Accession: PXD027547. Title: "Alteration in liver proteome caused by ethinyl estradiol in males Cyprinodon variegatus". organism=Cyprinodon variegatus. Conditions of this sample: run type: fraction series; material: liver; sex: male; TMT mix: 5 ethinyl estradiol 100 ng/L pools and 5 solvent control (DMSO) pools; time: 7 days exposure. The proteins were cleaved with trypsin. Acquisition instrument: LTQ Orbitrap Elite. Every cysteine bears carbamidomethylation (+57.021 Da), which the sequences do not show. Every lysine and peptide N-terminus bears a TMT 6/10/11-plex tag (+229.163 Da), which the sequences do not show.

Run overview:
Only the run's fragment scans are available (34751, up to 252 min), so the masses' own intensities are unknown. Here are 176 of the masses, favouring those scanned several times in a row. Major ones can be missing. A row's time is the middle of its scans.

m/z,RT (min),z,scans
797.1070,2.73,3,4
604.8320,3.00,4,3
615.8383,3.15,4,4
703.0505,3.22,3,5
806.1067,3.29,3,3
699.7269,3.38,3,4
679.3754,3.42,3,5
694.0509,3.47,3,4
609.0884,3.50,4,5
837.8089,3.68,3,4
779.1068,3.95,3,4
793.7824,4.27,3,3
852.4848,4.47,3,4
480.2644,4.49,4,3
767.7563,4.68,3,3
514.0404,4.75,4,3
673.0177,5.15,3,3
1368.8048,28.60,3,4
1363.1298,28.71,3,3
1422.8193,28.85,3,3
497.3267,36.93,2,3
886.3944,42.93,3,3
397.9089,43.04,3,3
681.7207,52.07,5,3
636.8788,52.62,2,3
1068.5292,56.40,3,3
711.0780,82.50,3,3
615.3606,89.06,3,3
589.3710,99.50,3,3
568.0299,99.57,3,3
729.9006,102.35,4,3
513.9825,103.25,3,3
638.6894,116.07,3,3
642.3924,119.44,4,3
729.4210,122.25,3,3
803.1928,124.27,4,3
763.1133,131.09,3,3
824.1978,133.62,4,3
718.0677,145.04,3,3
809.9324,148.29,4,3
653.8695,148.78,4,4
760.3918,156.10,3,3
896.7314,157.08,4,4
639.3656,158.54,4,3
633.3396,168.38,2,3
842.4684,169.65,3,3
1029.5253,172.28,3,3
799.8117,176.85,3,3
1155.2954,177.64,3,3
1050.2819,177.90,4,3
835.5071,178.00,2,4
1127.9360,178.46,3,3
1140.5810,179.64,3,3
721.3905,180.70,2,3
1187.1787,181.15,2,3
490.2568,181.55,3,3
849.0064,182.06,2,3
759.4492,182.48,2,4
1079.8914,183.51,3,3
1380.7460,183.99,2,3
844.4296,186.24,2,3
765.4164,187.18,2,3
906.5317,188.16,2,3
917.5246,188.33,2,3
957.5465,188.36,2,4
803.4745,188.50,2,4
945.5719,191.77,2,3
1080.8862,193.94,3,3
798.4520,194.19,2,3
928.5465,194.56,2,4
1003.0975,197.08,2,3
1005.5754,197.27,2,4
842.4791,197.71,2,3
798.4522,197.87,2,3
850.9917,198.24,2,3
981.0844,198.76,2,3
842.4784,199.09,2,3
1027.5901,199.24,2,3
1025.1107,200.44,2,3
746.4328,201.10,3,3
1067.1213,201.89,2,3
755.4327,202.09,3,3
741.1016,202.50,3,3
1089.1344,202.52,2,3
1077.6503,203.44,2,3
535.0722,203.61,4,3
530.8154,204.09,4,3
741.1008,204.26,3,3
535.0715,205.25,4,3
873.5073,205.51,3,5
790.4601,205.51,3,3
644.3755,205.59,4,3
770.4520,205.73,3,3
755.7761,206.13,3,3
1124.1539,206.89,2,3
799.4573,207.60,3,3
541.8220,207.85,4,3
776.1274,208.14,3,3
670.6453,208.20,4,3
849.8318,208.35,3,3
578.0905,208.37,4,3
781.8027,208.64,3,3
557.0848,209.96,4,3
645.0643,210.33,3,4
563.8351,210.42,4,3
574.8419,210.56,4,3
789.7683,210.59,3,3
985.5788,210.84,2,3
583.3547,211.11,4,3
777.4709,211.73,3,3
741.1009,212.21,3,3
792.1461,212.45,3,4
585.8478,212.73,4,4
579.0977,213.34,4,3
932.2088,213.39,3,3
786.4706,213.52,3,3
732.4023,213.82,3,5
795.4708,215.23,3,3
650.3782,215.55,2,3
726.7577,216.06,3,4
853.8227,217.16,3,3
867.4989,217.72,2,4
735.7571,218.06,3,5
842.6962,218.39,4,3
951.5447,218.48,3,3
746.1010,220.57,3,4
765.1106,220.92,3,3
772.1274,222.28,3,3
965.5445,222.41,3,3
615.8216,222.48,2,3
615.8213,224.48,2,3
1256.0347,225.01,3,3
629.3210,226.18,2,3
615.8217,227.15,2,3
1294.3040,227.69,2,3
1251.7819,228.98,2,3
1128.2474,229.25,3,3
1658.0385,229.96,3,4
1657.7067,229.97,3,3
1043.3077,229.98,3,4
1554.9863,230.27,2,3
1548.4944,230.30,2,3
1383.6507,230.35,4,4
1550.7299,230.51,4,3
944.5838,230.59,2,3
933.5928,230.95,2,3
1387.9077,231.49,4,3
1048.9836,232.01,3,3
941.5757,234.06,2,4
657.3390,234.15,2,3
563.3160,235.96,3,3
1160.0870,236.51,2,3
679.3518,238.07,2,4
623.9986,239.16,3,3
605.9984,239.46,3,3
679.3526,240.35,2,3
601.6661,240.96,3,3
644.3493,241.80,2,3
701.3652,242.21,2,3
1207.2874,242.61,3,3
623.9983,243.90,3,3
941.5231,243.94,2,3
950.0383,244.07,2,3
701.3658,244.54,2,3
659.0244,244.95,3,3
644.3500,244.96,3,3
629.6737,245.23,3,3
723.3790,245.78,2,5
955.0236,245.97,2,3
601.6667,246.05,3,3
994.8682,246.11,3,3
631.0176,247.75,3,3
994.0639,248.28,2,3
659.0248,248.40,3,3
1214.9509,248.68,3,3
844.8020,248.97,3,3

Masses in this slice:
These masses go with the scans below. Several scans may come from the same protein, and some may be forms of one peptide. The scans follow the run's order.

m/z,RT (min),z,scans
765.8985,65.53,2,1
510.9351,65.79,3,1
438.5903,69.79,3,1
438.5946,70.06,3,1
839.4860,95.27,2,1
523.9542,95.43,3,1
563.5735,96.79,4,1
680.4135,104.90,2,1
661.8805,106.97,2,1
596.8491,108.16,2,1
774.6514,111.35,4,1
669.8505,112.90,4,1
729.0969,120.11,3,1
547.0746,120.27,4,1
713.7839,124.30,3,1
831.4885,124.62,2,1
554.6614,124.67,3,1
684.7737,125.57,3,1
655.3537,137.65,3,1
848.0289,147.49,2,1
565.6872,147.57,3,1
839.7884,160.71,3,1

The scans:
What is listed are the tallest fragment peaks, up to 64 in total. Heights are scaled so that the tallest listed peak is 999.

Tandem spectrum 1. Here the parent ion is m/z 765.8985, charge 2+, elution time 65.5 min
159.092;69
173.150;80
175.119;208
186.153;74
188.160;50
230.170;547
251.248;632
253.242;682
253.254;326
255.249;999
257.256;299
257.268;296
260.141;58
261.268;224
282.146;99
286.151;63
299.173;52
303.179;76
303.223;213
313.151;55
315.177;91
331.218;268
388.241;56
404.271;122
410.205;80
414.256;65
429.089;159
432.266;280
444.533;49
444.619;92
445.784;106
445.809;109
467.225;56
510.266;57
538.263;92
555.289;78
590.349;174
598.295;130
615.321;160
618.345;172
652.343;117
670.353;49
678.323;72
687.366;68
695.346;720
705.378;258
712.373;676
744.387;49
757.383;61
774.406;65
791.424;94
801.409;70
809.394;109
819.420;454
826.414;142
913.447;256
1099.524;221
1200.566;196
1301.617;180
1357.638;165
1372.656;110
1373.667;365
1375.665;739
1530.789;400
Fragment annotation: 175.119: y1 | 303.179: y3 | 615.321: y6 | 712.373: y7 | 826.414: y8 | 913.447: y9 | 1099.524: y10 | 1200.566: y11 | 331.218: b1 | 432.266: b2 | 618.345: b3 | 705.378: b4 | 819.420: b5 | 286.151: y3-NH3 | 598.295: y6-NH3 | 695.346: y7-NH3 | 809.394: y8-NH3 | 414.256: b2-H2O | 687.366: b4-H2O | 801.409: b5-H2O | 303.223: a1 | 404.271: a2 | 590.349: a3 | 791.424: a5 | 757.383: parent-NH3++ | 1530.789: parent | 282.146: int. PPS | 313.151: int. PSQ | 410.205: int. PPSQ | 467.225: int. PPSQG | 538.263: int. PPSQGA | 159.092: imm. W | 230.170: cleaved tag
Putative IDs:
1. TTWSNPPSQGAR (99%)
Source protein: Aspartate aminotransferase (A0A3Q2CY87)

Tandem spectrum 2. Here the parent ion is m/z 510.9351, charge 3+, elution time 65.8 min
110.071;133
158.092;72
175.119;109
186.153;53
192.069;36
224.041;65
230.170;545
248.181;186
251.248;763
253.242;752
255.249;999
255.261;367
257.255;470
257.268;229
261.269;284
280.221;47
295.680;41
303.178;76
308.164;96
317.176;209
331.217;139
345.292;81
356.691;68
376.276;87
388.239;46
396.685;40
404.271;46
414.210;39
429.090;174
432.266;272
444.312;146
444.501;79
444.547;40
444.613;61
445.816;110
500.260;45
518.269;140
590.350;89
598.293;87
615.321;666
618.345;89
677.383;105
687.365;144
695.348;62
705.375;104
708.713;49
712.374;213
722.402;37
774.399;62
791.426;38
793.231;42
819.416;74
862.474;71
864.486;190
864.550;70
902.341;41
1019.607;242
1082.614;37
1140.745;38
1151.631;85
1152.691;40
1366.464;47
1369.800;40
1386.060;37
The same neutral mass as scan 1, in a different charge state and at about the same time. Shared peaks include scan 1's b2, b3, b4, b5, y1, y3, y6 and y7.
Fragment annotation: 175.119: y1 | 303.178: y3 | 518.269: y5 | 615.321: y6 | 308.164: y6++ | 712.374: y7 | 356.691: y7++ | 331.217: b1 | 432.266: b2 | 618.345: b3 | 705.375: b4 | 819.416: b5 | 158.092: y1-NH3 | 414.210: y4-NH3 | 500.260: y5-H2O | 598.293: y6-NH3 | 695.348: y7-NH3 | 687.365: b4-H2O | 404.271: a2 | 590.350: a3 | 677.383: a4 | 791.426: a5 | 230.170: cleaved tag
Putative IDs:
1. TTWSNPPSQGAR (99%)
Source protein: Aspartate aminotransferase (A0A3Q2CY87)

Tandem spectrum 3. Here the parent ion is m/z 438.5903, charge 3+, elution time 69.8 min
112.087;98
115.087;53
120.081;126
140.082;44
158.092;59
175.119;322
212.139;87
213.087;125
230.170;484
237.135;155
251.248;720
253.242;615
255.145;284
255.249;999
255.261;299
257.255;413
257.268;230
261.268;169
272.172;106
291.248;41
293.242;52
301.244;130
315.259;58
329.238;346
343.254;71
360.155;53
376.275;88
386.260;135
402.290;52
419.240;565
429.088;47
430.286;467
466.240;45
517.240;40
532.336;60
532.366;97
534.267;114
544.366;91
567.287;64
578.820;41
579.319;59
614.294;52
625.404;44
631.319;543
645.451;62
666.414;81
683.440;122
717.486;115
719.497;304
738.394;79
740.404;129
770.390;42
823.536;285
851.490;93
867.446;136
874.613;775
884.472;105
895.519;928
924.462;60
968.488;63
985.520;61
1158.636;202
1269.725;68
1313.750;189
Fragment annotation: 175.119: y1 | 272.172: y2 | 419.240: y3 | 534.267: y4 | 631.319: y5 | 884.472: y7 | 985.520: y8 | 329.238: b1 | 430.286: b2 | 683.440: b4 | 895.519: b6 | 158.092: y1-NH3 | 255.145: y2-NH3 | 517.240: y4-NH3 | 614.294: y5-NH3 | 770.390: y6-NH3 | 867.446: y7-NH3 | 968.488: y8-NH3 | 666.414: b4-NH3 | 301.244: a1 | 402.290: a2 | 1313.750: parent | 360.155: int. PDF | 466.240: int. PRPD | 112.087: imm. R-NH3 | 120.081: imm. F | 230.170: cleaved tag
Putative IDs:
1. VTPRPDFPR (99%)
Source protein: Flavin-containing monooxygenase (A0A3Q2DQ20)

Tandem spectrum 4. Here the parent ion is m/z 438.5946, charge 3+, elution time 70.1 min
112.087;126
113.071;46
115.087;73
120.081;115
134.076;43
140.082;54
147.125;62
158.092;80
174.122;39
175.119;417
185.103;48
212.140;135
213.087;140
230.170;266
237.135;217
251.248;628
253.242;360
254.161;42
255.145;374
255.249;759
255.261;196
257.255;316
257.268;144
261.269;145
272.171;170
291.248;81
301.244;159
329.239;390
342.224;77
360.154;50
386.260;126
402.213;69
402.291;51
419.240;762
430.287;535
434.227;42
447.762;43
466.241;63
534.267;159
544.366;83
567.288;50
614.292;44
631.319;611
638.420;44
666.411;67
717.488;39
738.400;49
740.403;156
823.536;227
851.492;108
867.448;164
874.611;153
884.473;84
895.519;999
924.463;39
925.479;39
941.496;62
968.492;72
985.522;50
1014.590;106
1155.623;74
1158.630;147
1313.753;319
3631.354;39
Same precursor as scan 3 and at about the same time. Recurring here: scan 3's b6, y1, y2, y3, y4, y5, y7 and y8.
Fragment annotation: 175.119: y1 | 272.171: y2 | 419.240: y3 | 534.267: y4 | 631.319: y5 | 884.473: y7 | 985.522: y8 | 329.239: b1 | 430.287: b2 | 342.224: b4++ | 895.519: b6 | 158.092: y1-NH3 | 254.161: y2-H2O | 255.145: y2-NH3 | 402.213: y3-NH3 | 614.292: y5-NH3 | 867.448: y7-NH3 | 434.227: y7-NH3++ | 968.492: y8-NH3 | 666.411: b4-NH3 | 301.244: a1 | 402.291: a2 | 1313.753: parent | 213.087: int. PD | 360.154: int. PDF | 466.241: int. PRPD | 112.087: imm. R-NH3 | 120.081: imm. F | 230.170: cleaved tag
Putative IDs:
1. VTPRPDFPR (90%)
Source protein: Flavin-containing monooxygenase (A0A3Q2DQ20)

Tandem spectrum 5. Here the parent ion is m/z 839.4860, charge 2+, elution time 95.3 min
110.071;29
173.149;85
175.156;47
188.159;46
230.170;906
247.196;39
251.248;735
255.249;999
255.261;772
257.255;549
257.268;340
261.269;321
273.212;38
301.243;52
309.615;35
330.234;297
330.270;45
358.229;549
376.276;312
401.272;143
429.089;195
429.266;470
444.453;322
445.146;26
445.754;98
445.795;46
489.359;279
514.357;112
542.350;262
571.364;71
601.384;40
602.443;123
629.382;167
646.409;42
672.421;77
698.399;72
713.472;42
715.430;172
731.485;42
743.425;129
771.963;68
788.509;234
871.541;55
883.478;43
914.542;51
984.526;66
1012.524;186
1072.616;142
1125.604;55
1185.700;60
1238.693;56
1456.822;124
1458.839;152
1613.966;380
Fragment annotation: 376.276: y1 | 489.359: y2 | 602.443: y3 | 731.485: y4 | 788.509: y5 | 358.229: b1 | 429.266: b2 | 542.350: b3 | 629.382: b4 | 743.425: b5 | 713.472: y4-H2O | 871.541: y6-CH4SO | 1072.616: y8-CH4SO | 1185.700: y9-CH4SO | 883.478: b7-CH4SO | 1012.524: b8-CH4SO | 1125.604: b9-CH4SO | 1238.693: b10-CH4SO | 330.234: a1 | 401.272: a2 | 514.357: a3 | 601.384: a4 | 715.430: a5 | 230.170: cleaved tag
Putative IDs:
1. QALSNM[Oxidation]GEILK (99%)
Source protein: 2-iminobutanoate/2-iminopropanoate deaminase (A0A3Q2DJZ4)

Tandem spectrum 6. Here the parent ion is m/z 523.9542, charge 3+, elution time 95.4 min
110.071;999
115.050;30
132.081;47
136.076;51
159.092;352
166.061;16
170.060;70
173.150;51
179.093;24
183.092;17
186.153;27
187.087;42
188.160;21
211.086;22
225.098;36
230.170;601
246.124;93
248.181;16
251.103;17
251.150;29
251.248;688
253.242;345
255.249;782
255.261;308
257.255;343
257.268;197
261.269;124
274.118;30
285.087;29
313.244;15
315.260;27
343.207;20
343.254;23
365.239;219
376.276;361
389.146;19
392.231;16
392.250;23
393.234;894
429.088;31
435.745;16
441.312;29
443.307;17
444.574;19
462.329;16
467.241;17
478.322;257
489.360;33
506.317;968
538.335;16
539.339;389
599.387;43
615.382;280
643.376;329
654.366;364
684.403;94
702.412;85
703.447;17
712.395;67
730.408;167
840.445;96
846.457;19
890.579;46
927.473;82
Fragment annotation: 376.276: y1 | 539.339: y2 | 654.366: y3 | 840.445: y4 | 927.473: y5 | 393.234: b1 | 506.317: b2 | 643.376: b3 | 730.408: b4 | 712.395: b4-H2O | 365.239: a1 | 478.322: a2 | 615.382: a3 | 702.412: a4 | 225.098: int. HS | 246.124: int. SW-CO | 251.150: int. LH | 274.118: int. SW | 389.146: int. SWD | 110.071: imm. H | 136.076: imm. Y | 159.092: imm. W | 230.170: cleaved tag
Putative IDs:
1. YLHSWDYK (99%)
Source protein: Flavin-containing monooxygenase (A0A3Q2DQ20)

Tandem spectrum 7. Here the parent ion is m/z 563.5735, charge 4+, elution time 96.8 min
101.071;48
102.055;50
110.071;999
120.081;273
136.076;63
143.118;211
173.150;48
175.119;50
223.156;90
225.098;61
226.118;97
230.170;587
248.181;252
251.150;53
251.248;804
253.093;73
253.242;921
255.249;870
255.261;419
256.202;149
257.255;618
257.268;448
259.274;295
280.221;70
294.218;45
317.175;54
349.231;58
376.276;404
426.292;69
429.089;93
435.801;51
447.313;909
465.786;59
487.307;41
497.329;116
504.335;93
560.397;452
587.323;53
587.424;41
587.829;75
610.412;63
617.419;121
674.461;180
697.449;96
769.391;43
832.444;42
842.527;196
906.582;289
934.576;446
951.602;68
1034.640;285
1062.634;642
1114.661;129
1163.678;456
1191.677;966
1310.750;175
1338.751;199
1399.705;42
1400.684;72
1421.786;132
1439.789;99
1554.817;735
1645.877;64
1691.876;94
Fragment annotation: 376.276: y1 | 447.313: y2 | 560.397: y3 | 697.449: y4 | 349.231: y4++ | 587.424: b1 | 294.218: b1++ | 674.461: b2 | 934.576: b4 | 1062.634: b5 | 1191.677: b6 | 1338.751: b7 | 1439.789: b8 | 1554.817: b9 | 1691.876: b10 | 587.829: b6-NH3++ | 1421.786: b8-H2O | 906.582: a4 | 1034.640: a5 | 1163.678: a6 | 1310.750: a7 | 223.156: int. HL-CO | 225.098: int. DH-CO | 251.150: int. HL | 253.093: int. DH | 101.071: imm. Q | 102.055: imm. E | 110.071: imm. H | 120.081: imm. F | 136.076: imm. Y | 230.170: cleaved tag
Putative IDs:
1. KSPYQEFTDHLAK (99%)
Source protein: Small ribosomal subunit protein uS5 (A0A3Q2G9R7)

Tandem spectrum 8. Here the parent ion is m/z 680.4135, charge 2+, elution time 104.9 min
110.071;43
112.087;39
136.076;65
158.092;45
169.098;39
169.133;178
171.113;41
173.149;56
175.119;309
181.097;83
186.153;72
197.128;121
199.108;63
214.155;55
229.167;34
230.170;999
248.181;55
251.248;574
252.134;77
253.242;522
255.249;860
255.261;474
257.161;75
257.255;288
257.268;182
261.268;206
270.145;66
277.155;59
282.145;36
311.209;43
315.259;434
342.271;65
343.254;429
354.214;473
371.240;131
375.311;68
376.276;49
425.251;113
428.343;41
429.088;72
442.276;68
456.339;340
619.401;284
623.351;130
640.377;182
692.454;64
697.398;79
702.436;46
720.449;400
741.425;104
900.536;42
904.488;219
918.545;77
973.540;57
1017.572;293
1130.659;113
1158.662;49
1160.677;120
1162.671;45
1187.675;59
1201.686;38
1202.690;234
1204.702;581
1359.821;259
Fragment annotation: 175.119: y1 | 371.240: y3 | 442.276: y4 | 640.377: y6 | 741.425: y7 | 904.488: y8 | 1017.572: y9 | 343.254: b1 | 456.339: b2 | 619.401: b3 | 720.449: b4 | 918.545: b6 | 158.092: y1-NH3 | 257.161: y2-NH3 | 354.214: y3-NH3 | 425.251: y4-NH3 | 623.351: y6-NH3 | 702.436: b4-H2O | 900.536: b6-H2O | 315.259: a1 | 428.343: a2 | 692.454: a4 | 1359.821: parent | 252.134: int. PTA-H2O | 270.145: int. PTA | 112.087: imm. R-NH3 | 136.076: imm. Y | 230.170: cleaved tag
Putative IDs:
1. IIYTPTAPVR (99%)
Source protein: 2-iminobutanoate/2-iminopropanoate deaminase (A0A3Q2DJZ4)

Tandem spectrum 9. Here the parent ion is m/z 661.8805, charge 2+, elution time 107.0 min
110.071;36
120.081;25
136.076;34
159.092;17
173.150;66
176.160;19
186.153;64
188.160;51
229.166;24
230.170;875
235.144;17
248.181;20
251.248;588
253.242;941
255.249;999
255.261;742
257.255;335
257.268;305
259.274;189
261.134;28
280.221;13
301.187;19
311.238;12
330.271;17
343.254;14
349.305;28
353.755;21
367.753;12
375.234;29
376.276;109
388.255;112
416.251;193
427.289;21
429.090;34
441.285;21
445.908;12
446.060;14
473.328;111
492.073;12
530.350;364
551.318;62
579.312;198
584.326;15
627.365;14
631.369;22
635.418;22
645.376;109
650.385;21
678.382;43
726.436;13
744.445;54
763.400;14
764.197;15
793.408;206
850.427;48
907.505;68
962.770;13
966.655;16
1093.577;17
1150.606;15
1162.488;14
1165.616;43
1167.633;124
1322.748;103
Fragment annotation: 376.276: y1 | 473.328: y2 | 530.350: y3 | 645.376: y4 | 744.445: y5 | 907.505: y6 | 416.251: b1 | 579.312: b2 | 678.382: b3 | 793.408: b4 | 850.427: b5 | 627.365: y4-H2O | 726.436: y5-H2O | 388.255: a1 | 551.318: a2 | 650.385: a3 | 1322.748: parent | 136.076: imm. Y | 159.092: imm. W | 230.170: cleaved tag
Putative IDs:
1. WYVDGPK (99%)
Source protein: Terpene cyclase/mutase family member (A0A3Q2GRI9)

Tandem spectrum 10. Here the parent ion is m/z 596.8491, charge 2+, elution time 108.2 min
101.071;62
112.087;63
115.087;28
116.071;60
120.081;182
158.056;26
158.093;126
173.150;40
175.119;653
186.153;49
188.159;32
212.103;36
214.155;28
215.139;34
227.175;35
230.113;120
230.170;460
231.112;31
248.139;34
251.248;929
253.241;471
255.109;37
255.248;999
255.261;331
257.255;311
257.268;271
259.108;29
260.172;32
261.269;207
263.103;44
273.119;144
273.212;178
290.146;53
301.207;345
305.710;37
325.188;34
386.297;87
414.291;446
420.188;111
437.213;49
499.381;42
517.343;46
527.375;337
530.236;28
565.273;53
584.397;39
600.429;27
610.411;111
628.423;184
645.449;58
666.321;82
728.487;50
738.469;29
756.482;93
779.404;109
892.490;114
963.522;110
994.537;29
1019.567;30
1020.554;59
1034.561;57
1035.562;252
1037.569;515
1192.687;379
Fragment annotation: 175.119: y1 | 290.146: y2 | 437.213: y3 | 565.273: y4 | 666.321: y5 | 779.404: y6 | 892.490: y7 | 301.207: b1 | 414.291: b2 | 527.375: b3 | 628.423: b4 | 756.482: b5 | 158.093: y1-NH3 | 273.119: y2-NH3 | 420.188: y3-NH3 | 610.411: b4-H2O | 738.469: b5-H2O | 273.212: a1 | 386.297: a2 | 499.381: a3 | 600.429: a4 | 728.487: a5 | 1192.687: parent | 101.071: imm. Q | 112.087: imm. R-NH3 | 120.081: imm. F | 230.170: cleaved tag
Putative IDs:
1. AILTQFDR (99%)
Source protein: Flavin-containing monooxygenase (A0A3Q2DQ20)

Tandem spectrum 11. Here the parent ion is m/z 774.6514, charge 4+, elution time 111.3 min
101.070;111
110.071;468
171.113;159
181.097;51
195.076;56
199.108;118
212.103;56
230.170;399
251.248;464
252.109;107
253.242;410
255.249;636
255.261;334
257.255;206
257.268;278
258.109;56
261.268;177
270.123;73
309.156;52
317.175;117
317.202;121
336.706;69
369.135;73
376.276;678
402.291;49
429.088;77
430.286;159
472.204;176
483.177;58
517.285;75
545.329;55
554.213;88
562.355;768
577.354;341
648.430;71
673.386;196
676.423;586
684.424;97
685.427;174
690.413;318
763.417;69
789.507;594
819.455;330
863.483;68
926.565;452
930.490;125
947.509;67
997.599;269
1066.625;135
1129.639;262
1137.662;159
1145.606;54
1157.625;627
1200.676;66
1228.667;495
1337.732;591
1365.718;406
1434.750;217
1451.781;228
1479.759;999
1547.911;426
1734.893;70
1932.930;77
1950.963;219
Fragment annotation: 376.276: y1 | 562.355: y2 | 690.413: y3 | 819.455: y4 | 947.509: y5 | 1145.606: y7 | 317.202: b1 | 430.286: b2 | 577.354: b3 | 676.423: b4 | 789.507: b5 | 926.565: b6 | 997.599: b7 | 1157.625: b8 | 1228.667: b9 | 1365.718: b10 | 1479.759: b11 | 1734.893: b14 | 1950.963: b16 | 545.329: y2-NH3 | 673.386: y3-NH3 | 930.490: y5-NH3 | 402.291: a2 | 648.430: a4 | 1129.639: a8 | 1200.676: a9 | 1337.732: a10 | 1451.781: a11 | 171.113: int. PT-CO | 181.097: int. PT-H2O | 199.108: int. PT | 212.103: int. NP | 252.109: int. HN | 258.109: int. QE | 369.135: int. HAC | 472.204: int. PTGTD | 483.177: int. CAHN | 101.070: imm. Q | 110.071: imm. H | 230.170: cleaved tag
Putative IDs:
1. SIFVLHACAHNPTGTDPTQEQWK (99%)
Source protein: Aspartate aminotransferase (A0A3Q2CY87)

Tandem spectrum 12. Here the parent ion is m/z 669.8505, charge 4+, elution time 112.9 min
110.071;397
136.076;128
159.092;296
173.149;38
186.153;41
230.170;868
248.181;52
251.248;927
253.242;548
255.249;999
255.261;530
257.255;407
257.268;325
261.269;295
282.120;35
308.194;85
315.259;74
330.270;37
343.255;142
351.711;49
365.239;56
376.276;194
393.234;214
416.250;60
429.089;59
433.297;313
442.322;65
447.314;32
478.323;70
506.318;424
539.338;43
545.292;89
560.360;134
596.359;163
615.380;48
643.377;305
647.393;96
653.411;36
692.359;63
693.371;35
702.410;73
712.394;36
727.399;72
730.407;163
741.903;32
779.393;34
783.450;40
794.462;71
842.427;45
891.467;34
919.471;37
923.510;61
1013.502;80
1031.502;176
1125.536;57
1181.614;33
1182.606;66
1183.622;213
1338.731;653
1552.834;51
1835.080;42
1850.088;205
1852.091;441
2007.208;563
Compared with scan 6, this peptide measures about 1106.53 Da heavier. Recurring here: that scan's b1, b2, b3, b4 and y1.
Fragment annotation: 376.276: y1 | 433.297: y2 | 596.359: y3 | 727.399: y4 | 842.427: y5 | 1125.536: y8 | 741.903: y9++ | 393.234: b1 | 506.318: b2 | 643.377: b3 | 730.407: b4 | 712.394: b4-H2O | 1013.502: b6-H2O | 365.239: a1 | 478.323: a2 | 615.380: a3 | 702.410: a4 | 693.371: int. DYKG | 110.071: imm. H | 136.076: imm. Y | 159.092: imm. W | 230.170: cleaved tag
Putative IDs:
1. YLHSWDYKGPEDMYGK (99%)
Source protein: Flavin-containing monooxygenase (A0A3Q2DQ20)

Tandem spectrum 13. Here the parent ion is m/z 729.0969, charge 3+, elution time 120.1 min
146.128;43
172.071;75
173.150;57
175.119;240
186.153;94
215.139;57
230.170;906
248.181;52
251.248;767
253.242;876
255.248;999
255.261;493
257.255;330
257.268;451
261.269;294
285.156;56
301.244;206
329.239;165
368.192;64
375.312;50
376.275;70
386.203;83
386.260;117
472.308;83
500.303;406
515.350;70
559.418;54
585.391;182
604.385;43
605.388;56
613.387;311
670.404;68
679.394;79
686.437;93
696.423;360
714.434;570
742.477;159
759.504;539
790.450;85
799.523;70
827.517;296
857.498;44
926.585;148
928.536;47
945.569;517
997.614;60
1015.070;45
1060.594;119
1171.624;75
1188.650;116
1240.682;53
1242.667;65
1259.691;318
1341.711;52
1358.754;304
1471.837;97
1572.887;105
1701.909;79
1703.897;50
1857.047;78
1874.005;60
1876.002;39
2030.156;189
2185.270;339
Fragment annotation: 175.119: y1 | 759.504: y4 | 945.569: y6 | 1060.594: y7 | 1188.650: y8 | 1259.691: y9 | 1358.754: y10 | 1471.837: y11 | 1572.887: y12 | 1857.047: y15 | 329.239: b1 | 386.260: b2 | 500.303: b3 | 613.387: b4 | 714.434: b5 | 827.517: b6 | 926.585: b7 | 515.350: y2-NH3 | 742.477: y4-NH3 | 857.498: y5-NH3 | 928.536: y6-NH3 | 1171.624: y8-NH3 | 1242.667: y9-NH3 | 696.423: b5-H2O | 301.244: a1 | 472.308: a3 | 585.391: a4 | 686.437: a5 | 799.523: a6 | 2185.270: parent | 172.071: int. GN | 215.139: int. LT | 285.156: int. GNL | 386.203: int. GNLT | 230.170: cleaved tag
Putative IDs:
1. VGNLTIVAQDADNLKR (99%)
Source protein: Aspartate aminotransferase (A0A3Q2CY87)

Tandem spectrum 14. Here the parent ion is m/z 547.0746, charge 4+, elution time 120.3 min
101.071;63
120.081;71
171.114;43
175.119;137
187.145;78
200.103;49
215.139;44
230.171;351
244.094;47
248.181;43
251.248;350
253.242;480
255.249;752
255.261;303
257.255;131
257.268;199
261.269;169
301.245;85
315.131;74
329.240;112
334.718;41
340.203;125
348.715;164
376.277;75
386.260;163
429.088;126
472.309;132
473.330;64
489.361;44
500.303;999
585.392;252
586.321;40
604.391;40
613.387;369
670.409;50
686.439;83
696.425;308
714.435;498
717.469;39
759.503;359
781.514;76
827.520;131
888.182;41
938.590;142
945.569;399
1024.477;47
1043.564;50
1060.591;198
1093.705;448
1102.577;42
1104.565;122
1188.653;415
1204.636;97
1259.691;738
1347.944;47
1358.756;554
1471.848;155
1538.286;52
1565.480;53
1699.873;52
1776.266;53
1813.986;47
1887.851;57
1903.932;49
Same neutral mass as scan 13, at another charge and at about the same time. Recurring here: scan 13's y1, y4, y6, y7, y8, y9, y10 and y11.
Fragment annotation: 175.119: y1 | 759.503: y4 | 945.569: y6 | 1060.591: y7 | 1188.653: y8 | 1259.691: y9 | 1358.756: y10 | 1471.848: y11 | 329.240: b1 | 386.260: b2 | 500.303: b3 | 613.387: b4 | 714.435: b5 | 827.520: b6 | 1043.564: y7-NH3 | 586.321: y8-NH3++ | 696.425: b5-H2O | 301.245: a1 | 472.309: a3 | 585.392: a4 | 686.439: a5 | 171.114: int. VA | 187.145: int. LT-CO | 200.103: int. AQ | 215.139: int. LT | 244.094: int. QD | 315.131: int. AQD | 101.071: imm. Q | 230.171: cleaved tag
Putative IDs:
1. VGNLTIVAQDADNLKR (99%)
Source protein: Aspartate aminotransferase (A0A3Q2CY87)

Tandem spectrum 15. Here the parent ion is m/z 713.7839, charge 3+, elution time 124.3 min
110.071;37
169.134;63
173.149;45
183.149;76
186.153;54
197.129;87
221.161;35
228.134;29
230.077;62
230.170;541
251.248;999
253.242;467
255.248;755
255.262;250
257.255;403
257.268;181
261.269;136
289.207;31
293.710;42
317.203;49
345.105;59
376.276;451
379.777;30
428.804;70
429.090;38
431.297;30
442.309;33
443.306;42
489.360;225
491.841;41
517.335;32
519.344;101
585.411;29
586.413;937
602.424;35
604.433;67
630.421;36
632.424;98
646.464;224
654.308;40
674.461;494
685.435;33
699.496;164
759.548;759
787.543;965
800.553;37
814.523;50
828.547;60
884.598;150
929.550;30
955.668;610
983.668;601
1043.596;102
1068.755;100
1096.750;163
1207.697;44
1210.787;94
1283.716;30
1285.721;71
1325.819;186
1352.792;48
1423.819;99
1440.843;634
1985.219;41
Fragment annotation: 376.276: y1 | 489.360: y2 | 586.413: y3 | 293.710: y3++ | 699.496: y4 | 814.523: y5 | 929.550: y6 | 1043.596: y7 | 1352.792: y10 | 317.203: b1 | 674.461: b2 | 787.543: b3 | 884.598: b4 | 983.668: b5 | 1096.750: b6 | 1210.787: b7 | 1325.819: b8 | 1440.843: b9 | 1423.819: b9-NH3 | 289.207: a1 | 646.464: a2 | 759.548: a3 | 955.668: a5 | 1068.755: a6 | 169.134: int. PV-CO | 197.129: int. PV | 228.134: int. IN | 230.077: int. ND | 345.105: int. NDD | 654.308: int. PVINDD | 230.170: cleaved tag
Putative IDs:
1. SKIPVINDDLPLK (99%)
Source protein: Flavin-containing monooxygenase (A0A3Q2DQ20)

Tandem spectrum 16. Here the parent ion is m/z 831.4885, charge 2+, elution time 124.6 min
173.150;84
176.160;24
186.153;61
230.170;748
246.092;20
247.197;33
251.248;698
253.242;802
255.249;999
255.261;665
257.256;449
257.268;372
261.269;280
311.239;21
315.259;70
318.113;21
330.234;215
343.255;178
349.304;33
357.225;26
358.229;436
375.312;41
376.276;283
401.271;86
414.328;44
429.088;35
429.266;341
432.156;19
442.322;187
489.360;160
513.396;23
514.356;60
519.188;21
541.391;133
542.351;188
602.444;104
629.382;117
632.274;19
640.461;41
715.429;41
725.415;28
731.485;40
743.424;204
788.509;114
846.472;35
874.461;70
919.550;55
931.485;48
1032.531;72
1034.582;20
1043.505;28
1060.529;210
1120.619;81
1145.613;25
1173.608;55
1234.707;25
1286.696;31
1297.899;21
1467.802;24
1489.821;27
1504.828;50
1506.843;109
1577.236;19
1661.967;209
Compared with scan 5, the neutral mass is about 15.99 Da lighter. The peaks in common include that scan's b3, b4, b5, y1, y2, y3, y4 and y5.
Fragment annotation: 376.276: y1 | 489.360: y2 | 602.444: y3 | 731.485: y4 | 788.509: y5 | 919.550: y6 | 1120.619: y8 | 358.229: b1 | 429.266: b2 | 542.351: b3 | 629.382: b4 | 743.424: b5 | 874.461: b6 | 931.485: b7 | 1060.529: b8 | 1173.608: b9 | 1286.696: b10 | 725.415: b5-H2O | 1043.505: b8-NH3 | 330.234: a1 | 401.271: a2 | 514.356: a3 | 715.429: a5 | 846.472: a6 | 1032.531: a8 | 1145.613: a9 | 1661.967: parent | 318.113: int. MGE | 432.156: int. NMGE | 230.170: cleaved tag
Putative IDs:
1. QALSNMGEILK (99%)
Source protein: 2-iminobutanoate/2-iminopropanoate deaminase (A0A3Q2DJZ4)

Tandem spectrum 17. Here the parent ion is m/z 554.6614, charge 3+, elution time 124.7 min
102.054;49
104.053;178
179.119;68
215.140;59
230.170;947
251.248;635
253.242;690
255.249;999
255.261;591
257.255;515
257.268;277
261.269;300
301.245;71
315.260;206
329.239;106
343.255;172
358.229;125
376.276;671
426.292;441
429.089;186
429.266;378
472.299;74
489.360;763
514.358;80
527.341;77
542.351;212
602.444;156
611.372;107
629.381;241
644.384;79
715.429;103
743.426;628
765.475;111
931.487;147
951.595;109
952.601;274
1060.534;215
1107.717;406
The same neutral mass as scan 16, in a different charge state and at about the same time. Shared peaks include scan 16's b3, b4, b5, b7, b8, y1, y2 and y3.
Fragment annotation: 376.276: y1 | 489.360: y2 | 602.444: y3 | 358.229: b1 | 429.266: b2 | 542.351: b3 | 629.381: b4 | 743.426: b5 | 931.487: b7 | 1060.534: b8 | 611.372: b4-H2O | 514.358: a3 | 715.429: a5 | 102.054: imm. E | 104.053: imm. M | 230.170: cleaved tag
Putative IDs:
1. QALSNMGEILK (99%)
Source protein: 2-iminobutanoate/2-iminopropanoate deaminase (A0A3Q2DJZ4)

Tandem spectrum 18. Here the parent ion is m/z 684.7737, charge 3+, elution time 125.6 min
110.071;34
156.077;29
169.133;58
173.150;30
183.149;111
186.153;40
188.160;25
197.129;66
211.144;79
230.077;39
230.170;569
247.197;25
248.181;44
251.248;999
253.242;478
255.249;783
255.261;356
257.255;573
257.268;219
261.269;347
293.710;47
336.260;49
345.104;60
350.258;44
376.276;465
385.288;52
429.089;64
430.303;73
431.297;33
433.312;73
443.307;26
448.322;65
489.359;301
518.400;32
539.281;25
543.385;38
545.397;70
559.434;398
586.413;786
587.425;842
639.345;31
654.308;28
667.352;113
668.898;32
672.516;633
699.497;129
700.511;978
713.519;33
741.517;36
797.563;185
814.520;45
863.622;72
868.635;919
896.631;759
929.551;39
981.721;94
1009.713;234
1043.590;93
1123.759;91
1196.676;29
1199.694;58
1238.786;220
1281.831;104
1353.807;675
Relative to scan 15, the neutral mass is about 87.03 Da lighter. Recurring here: scan 15's y1, y2, y3, y3++, y4, y5, y6 and y7. Shifted by that mass: that scan's b2 to 587.425 (b1 here), b3 to 700.511 (b2 here), b4 to 797.563 (b3 here), b5 to 896.631 (b4 here), b6 to 1009.713 (b5 here).
Fragment annotation: 376.276: y1 | 489.359: y2 | 586.413: y3 | 293.710: y3++ | 699.497: y4 | 814.520: y5 | 929.551: y6 | 1043.590: y7 | 587.425: b1 | 700.511: b2 | 797.563: b3 | 896.631: b4 | 1009.713: b5 | 1123.759: b6 | 1238.786: b7 | 1353.807: b8 | 668.898: b8-NH3++ | 559.434: a1 | 672.516: a2 | 868.635: a4 | 981.721: a5 | 169.133: int. PV-CO | 183.149: int. IP-CO | 197.129: int. PV | 211.144: int. IP | 230.077: int. ND | 345.104: int. NDD | 539.281: int. PVIND | 654.308: int. PVINDD | 230.170: cleaved tag
Putative IDs:
1. KIPVINDDLPLK (99%)
Source protein: Flavin-containing monooxygenase (A0A3Q2DQ20)

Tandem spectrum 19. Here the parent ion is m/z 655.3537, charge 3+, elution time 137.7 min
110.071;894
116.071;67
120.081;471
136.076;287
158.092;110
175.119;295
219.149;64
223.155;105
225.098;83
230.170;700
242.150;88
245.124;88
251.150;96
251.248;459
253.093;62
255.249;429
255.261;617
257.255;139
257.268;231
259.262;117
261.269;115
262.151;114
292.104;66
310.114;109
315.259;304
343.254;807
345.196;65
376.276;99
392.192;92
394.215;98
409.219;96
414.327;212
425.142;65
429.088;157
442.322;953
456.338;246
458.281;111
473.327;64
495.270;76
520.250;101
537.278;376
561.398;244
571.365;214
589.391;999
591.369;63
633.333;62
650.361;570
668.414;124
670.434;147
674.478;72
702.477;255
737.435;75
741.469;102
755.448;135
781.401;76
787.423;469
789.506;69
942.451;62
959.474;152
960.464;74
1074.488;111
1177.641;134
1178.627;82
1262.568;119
Fragment annotation: 175.119: y1 | 262.151: y2 | 409.219: y3 | 537.278: y4 | 650.361: y5 | 787.423: y6 | 394.215: y6++ | 959.474: y8 | 1074.488: y9 | 1262.568: y11 | 343.254: b1 | 442.322: b2 | 589.391: b3 | 702.477: b4 | 789.506: b5 | 1177.641: b9 | 158.092: y1-NH3 | 245.124: y2-NH3 | 392.192: y3-NH3 | 520.250: y4-NH3 | 633.333: y5-NH3 | 942.451: y8-NH3 | 315.259: a1 | 414.327: a2 | 561.398: a3 | 674.478: a4 | 223.155: int. HL-CO | 225.098: int. DH-CO | 242.150: int. LQ | 251.150: int. HL | 253.093: int. DH | 310.114: int. GDH | 425.142: int. DGDH | 110.071: imm. H | 120.081: imm. F | 230.170: cleaved tag
Putative IDs:
1. LVFLSTDGDHLQFSR (99%)
Source protein: Palmitoyl-protein thioesterase 1 (A0A3Q2EBQ6)

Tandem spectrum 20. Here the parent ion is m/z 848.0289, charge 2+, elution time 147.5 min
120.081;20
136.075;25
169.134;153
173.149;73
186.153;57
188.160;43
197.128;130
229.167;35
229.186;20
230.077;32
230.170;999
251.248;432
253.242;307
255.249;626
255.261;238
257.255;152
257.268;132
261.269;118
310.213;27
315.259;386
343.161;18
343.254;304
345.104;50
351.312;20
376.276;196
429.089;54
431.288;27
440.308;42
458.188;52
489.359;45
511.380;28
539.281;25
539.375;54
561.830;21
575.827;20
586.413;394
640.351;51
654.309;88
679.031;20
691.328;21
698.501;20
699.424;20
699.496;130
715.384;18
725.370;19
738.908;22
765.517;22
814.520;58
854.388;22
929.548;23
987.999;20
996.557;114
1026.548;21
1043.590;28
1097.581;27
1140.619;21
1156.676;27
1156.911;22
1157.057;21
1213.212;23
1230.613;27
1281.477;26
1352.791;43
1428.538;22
Relative to scan 18, this peptide measures about 357.26 Da lighter. Shared peaks include that scan's y1, y2, y3, y4, y5, y6 and y7. Shifted by that mass: that scan's b2 to 343.254 (b1 here), b3 to 440.308 (b2 here), b4 to 539.375 (b3 here), b8 to 996.557 (b7 here).
Fragment annotation: 376.276: y1 | 489.359: y2 | 586.413: y3 | 699.496: y4 | 814.520: y5 | 929.548: y6 | 1043.590: y7 | 1156.676: y8 | 1352.791: y10 | 343.254: b1 | 440.308: b2 | 539.375: b3 | 996.557: b7 | 315.259: a1 | 511.380: a3 | 310.213: int. PVI | 343.161: int. IND | 345.104: int. NDD | 458.188: int. INDD | 539.281: int. PVIND | 654.309: int. PVINDD | 230.170: cleaved tag
Putative IDs:
1. IPVINDDLPLK (99%)
Source protein: Flavin-containing monooxygenase (A0A3Q2DQ20)

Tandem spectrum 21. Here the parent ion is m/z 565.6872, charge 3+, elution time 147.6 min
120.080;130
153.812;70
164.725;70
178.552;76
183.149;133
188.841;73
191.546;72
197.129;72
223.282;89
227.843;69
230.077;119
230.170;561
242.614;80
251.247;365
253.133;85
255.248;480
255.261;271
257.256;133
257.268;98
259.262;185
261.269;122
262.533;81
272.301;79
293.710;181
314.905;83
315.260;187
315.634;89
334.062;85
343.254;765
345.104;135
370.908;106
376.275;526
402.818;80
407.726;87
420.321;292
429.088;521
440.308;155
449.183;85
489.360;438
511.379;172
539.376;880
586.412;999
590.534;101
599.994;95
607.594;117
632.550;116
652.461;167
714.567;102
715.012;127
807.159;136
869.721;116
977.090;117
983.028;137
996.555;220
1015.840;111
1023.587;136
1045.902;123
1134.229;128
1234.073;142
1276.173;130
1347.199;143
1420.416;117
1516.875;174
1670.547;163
The same neutral mass as scan 20, in a different charge state and at about the same time. Shared peaks include that scan's b1, b2, b3, b7, y1, y2 and y3.
Fragment annotation: 376.275: y1 | 489.360: y2 | 586.412: y3 | 293.710: y3++ | 343.254: b1 | 440.308: b2 | 539.376: b3 | 652.461: b4 | 996.555: b7 | 315.260: a1 | 511.379: a3 | 345.104: int. NDD | 230.170: cleaved tag
Putative IDs:
1. IPVINDDLPLK (99%)
Source protein: Flavin-containing monooxygenase (A0A3Q2DQ20)

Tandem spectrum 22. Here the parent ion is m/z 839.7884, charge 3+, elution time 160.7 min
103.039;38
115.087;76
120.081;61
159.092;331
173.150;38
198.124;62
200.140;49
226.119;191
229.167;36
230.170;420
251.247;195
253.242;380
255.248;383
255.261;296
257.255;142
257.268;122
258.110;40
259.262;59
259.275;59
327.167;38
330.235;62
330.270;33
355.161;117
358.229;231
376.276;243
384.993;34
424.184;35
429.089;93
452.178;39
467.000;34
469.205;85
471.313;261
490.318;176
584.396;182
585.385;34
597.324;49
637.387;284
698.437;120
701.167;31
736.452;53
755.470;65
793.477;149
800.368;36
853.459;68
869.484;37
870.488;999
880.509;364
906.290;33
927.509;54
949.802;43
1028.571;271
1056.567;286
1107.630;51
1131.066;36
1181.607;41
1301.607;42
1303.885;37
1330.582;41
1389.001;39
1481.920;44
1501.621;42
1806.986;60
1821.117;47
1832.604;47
Fragment annotation: 376.276: y1 | 490.318: y2 | 637.387: y3 | 736.452: y4 | 793.477: y5 | 880.509: y6 | 1107.630: y8 | 358.229: b1 | 471.313: b2 | 584.396: b3 | 698.437: b4 | 870.488: b6 | 1056.567: b7 | 853.459: b6-NH3 | 330.235: a1 | 1028.571: a7 | 198.124: int. PQ-CO | 226.119: int. PQ | 258.110: int. QE | 355.161: int. PQE | 469.205: int. PQEN | 120.081: imm. F | 159.092: imm. W | 230.170: cleaved tag
Putative IDs:
1. QLLNGDWPQENISGVFNK (99%)
Source protein: Terpene cyclase/mutase family member (A0A3Q2GRI9)

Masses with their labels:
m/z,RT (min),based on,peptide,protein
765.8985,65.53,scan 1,TTWSNPPSQGAR,Aspartate aminotransferase (A0A3Q2CY87)
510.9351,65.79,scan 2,TTWSNPPSQGAR,Aspartate aminotransferase (A0A3Q2CY87)
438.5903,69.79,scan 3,VTPRPDFPR,Flavin-containing monooxygenase (A0A3Q2DQ20)
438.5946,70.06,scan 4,VTPRPDFPR,Flavin-containing monooxygenase (A0A3Q2DQ20)
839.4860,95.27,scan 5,QALSNM[Oxidation]GEILK,2-iminobutanoate/2-iminopropanoate deaminase (A0A3Q2DJZ4)
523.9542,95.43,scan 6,YLHSWDYK,Flavin-containing monooxygenase (A0A3Q2DQ20)
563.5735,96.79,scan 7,KSPYQEFTDHLAK,Small ribosomal subunit protein uS5 (A0A3Q2G9R7)
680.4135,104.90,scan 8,IIYTPTAPVR,2-iminobutanoate/2-iminopropanoate deaminase (A0A3Q2DJZ4)
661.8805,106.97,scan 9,WYVDGPK,Terpene cyclase/mutase family member (A0A3Q2GRI9)
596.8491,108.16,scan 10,AILTQFDR,Flavin-containing monooxygenase (A0A3Q2DQ20)
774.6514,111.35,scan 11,SIFVLHACAHNPTGTDPTQEQWK,Aspartate aminotransferase (A0A3Q2CY87)
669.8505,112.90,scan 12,YLHSWDYKGPEDMYGK,Flavin-containing monooxygenase (A0A3Q2DQ20)
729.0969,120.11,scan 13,VGNLTIVAQDADNLKR,Aspartate aminotransferase (A0A3Q2CY87)
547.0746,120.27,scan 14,VGNLTIVAQDADNLKR,Aspartate aminotransferase (A0A3Q2CY87)
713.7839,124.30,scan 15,SKIPVINDDLPLK,Flavin-containing monooxygenase (A0A3Q2DQ20)
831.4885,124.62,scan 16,QALSNMGEILK,2-iminobutanoate/2-iminopropanoate deaminase (A0A3Q2DJZ4)
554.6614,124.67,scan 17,QALSNMGEILK,2-iminobutanoate/2-iminopropanoate deaminase (A0A3Q2DJZ4)
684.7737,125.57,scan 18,KIPVINDDLPLK,Flavin-containing monooxygenase (A0A3Q2DQ20)
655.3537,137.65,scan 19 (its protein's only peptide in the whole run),LVFLSTDGDHLQFSR,Palmitoyl-protein thioesterase 1 (A0A3Q2EBQ6) (rests on one peptide)
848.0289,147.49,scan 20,IPVINDDLPLK,Flavin-containing monooxygenase (A0A3Q2DQ20)
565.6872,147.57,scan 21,IPVINDDLPLK,Flavin-containing monooxygenase (A0A3Q2DQ20)
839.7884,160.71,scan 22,QLLNGDWPQENISGVFNK,Terpene cyclase/mutase family member (A0A3Q2GRI9)

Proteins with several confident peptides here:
- Scans 1, 2, 11, 13 and 14: 3 peptides of Aspartate aminotransferase (A0A3Q2CY87). These scans cover residues 182-204, 265-280 and 291-302 of its 410 residues.
- Scans 3, 4, 6, 10, 12, 15, 18, 20 and 21: 7 peptides of Flavin-containing monooxygenase (A0A3Q2DQ20). These scans cover residues 76-84, 134-149, 243-255 and 451-458 of its 508 residues.
- Scans 5, 8, 16 and 17: 2 peptides of 2-iminobutanoate/2-iminopropanoate deaminase (A0A3Q2DJZ4). These scans cover residues 8-17 and 57-67 of its 135 residues.
- Scans 9 and 22: 2 peptides of Terpene cyclase/mutase family member (A0A3Q2GRI9). These scans cover residues 349-355 and 680-697 of its 733 residues.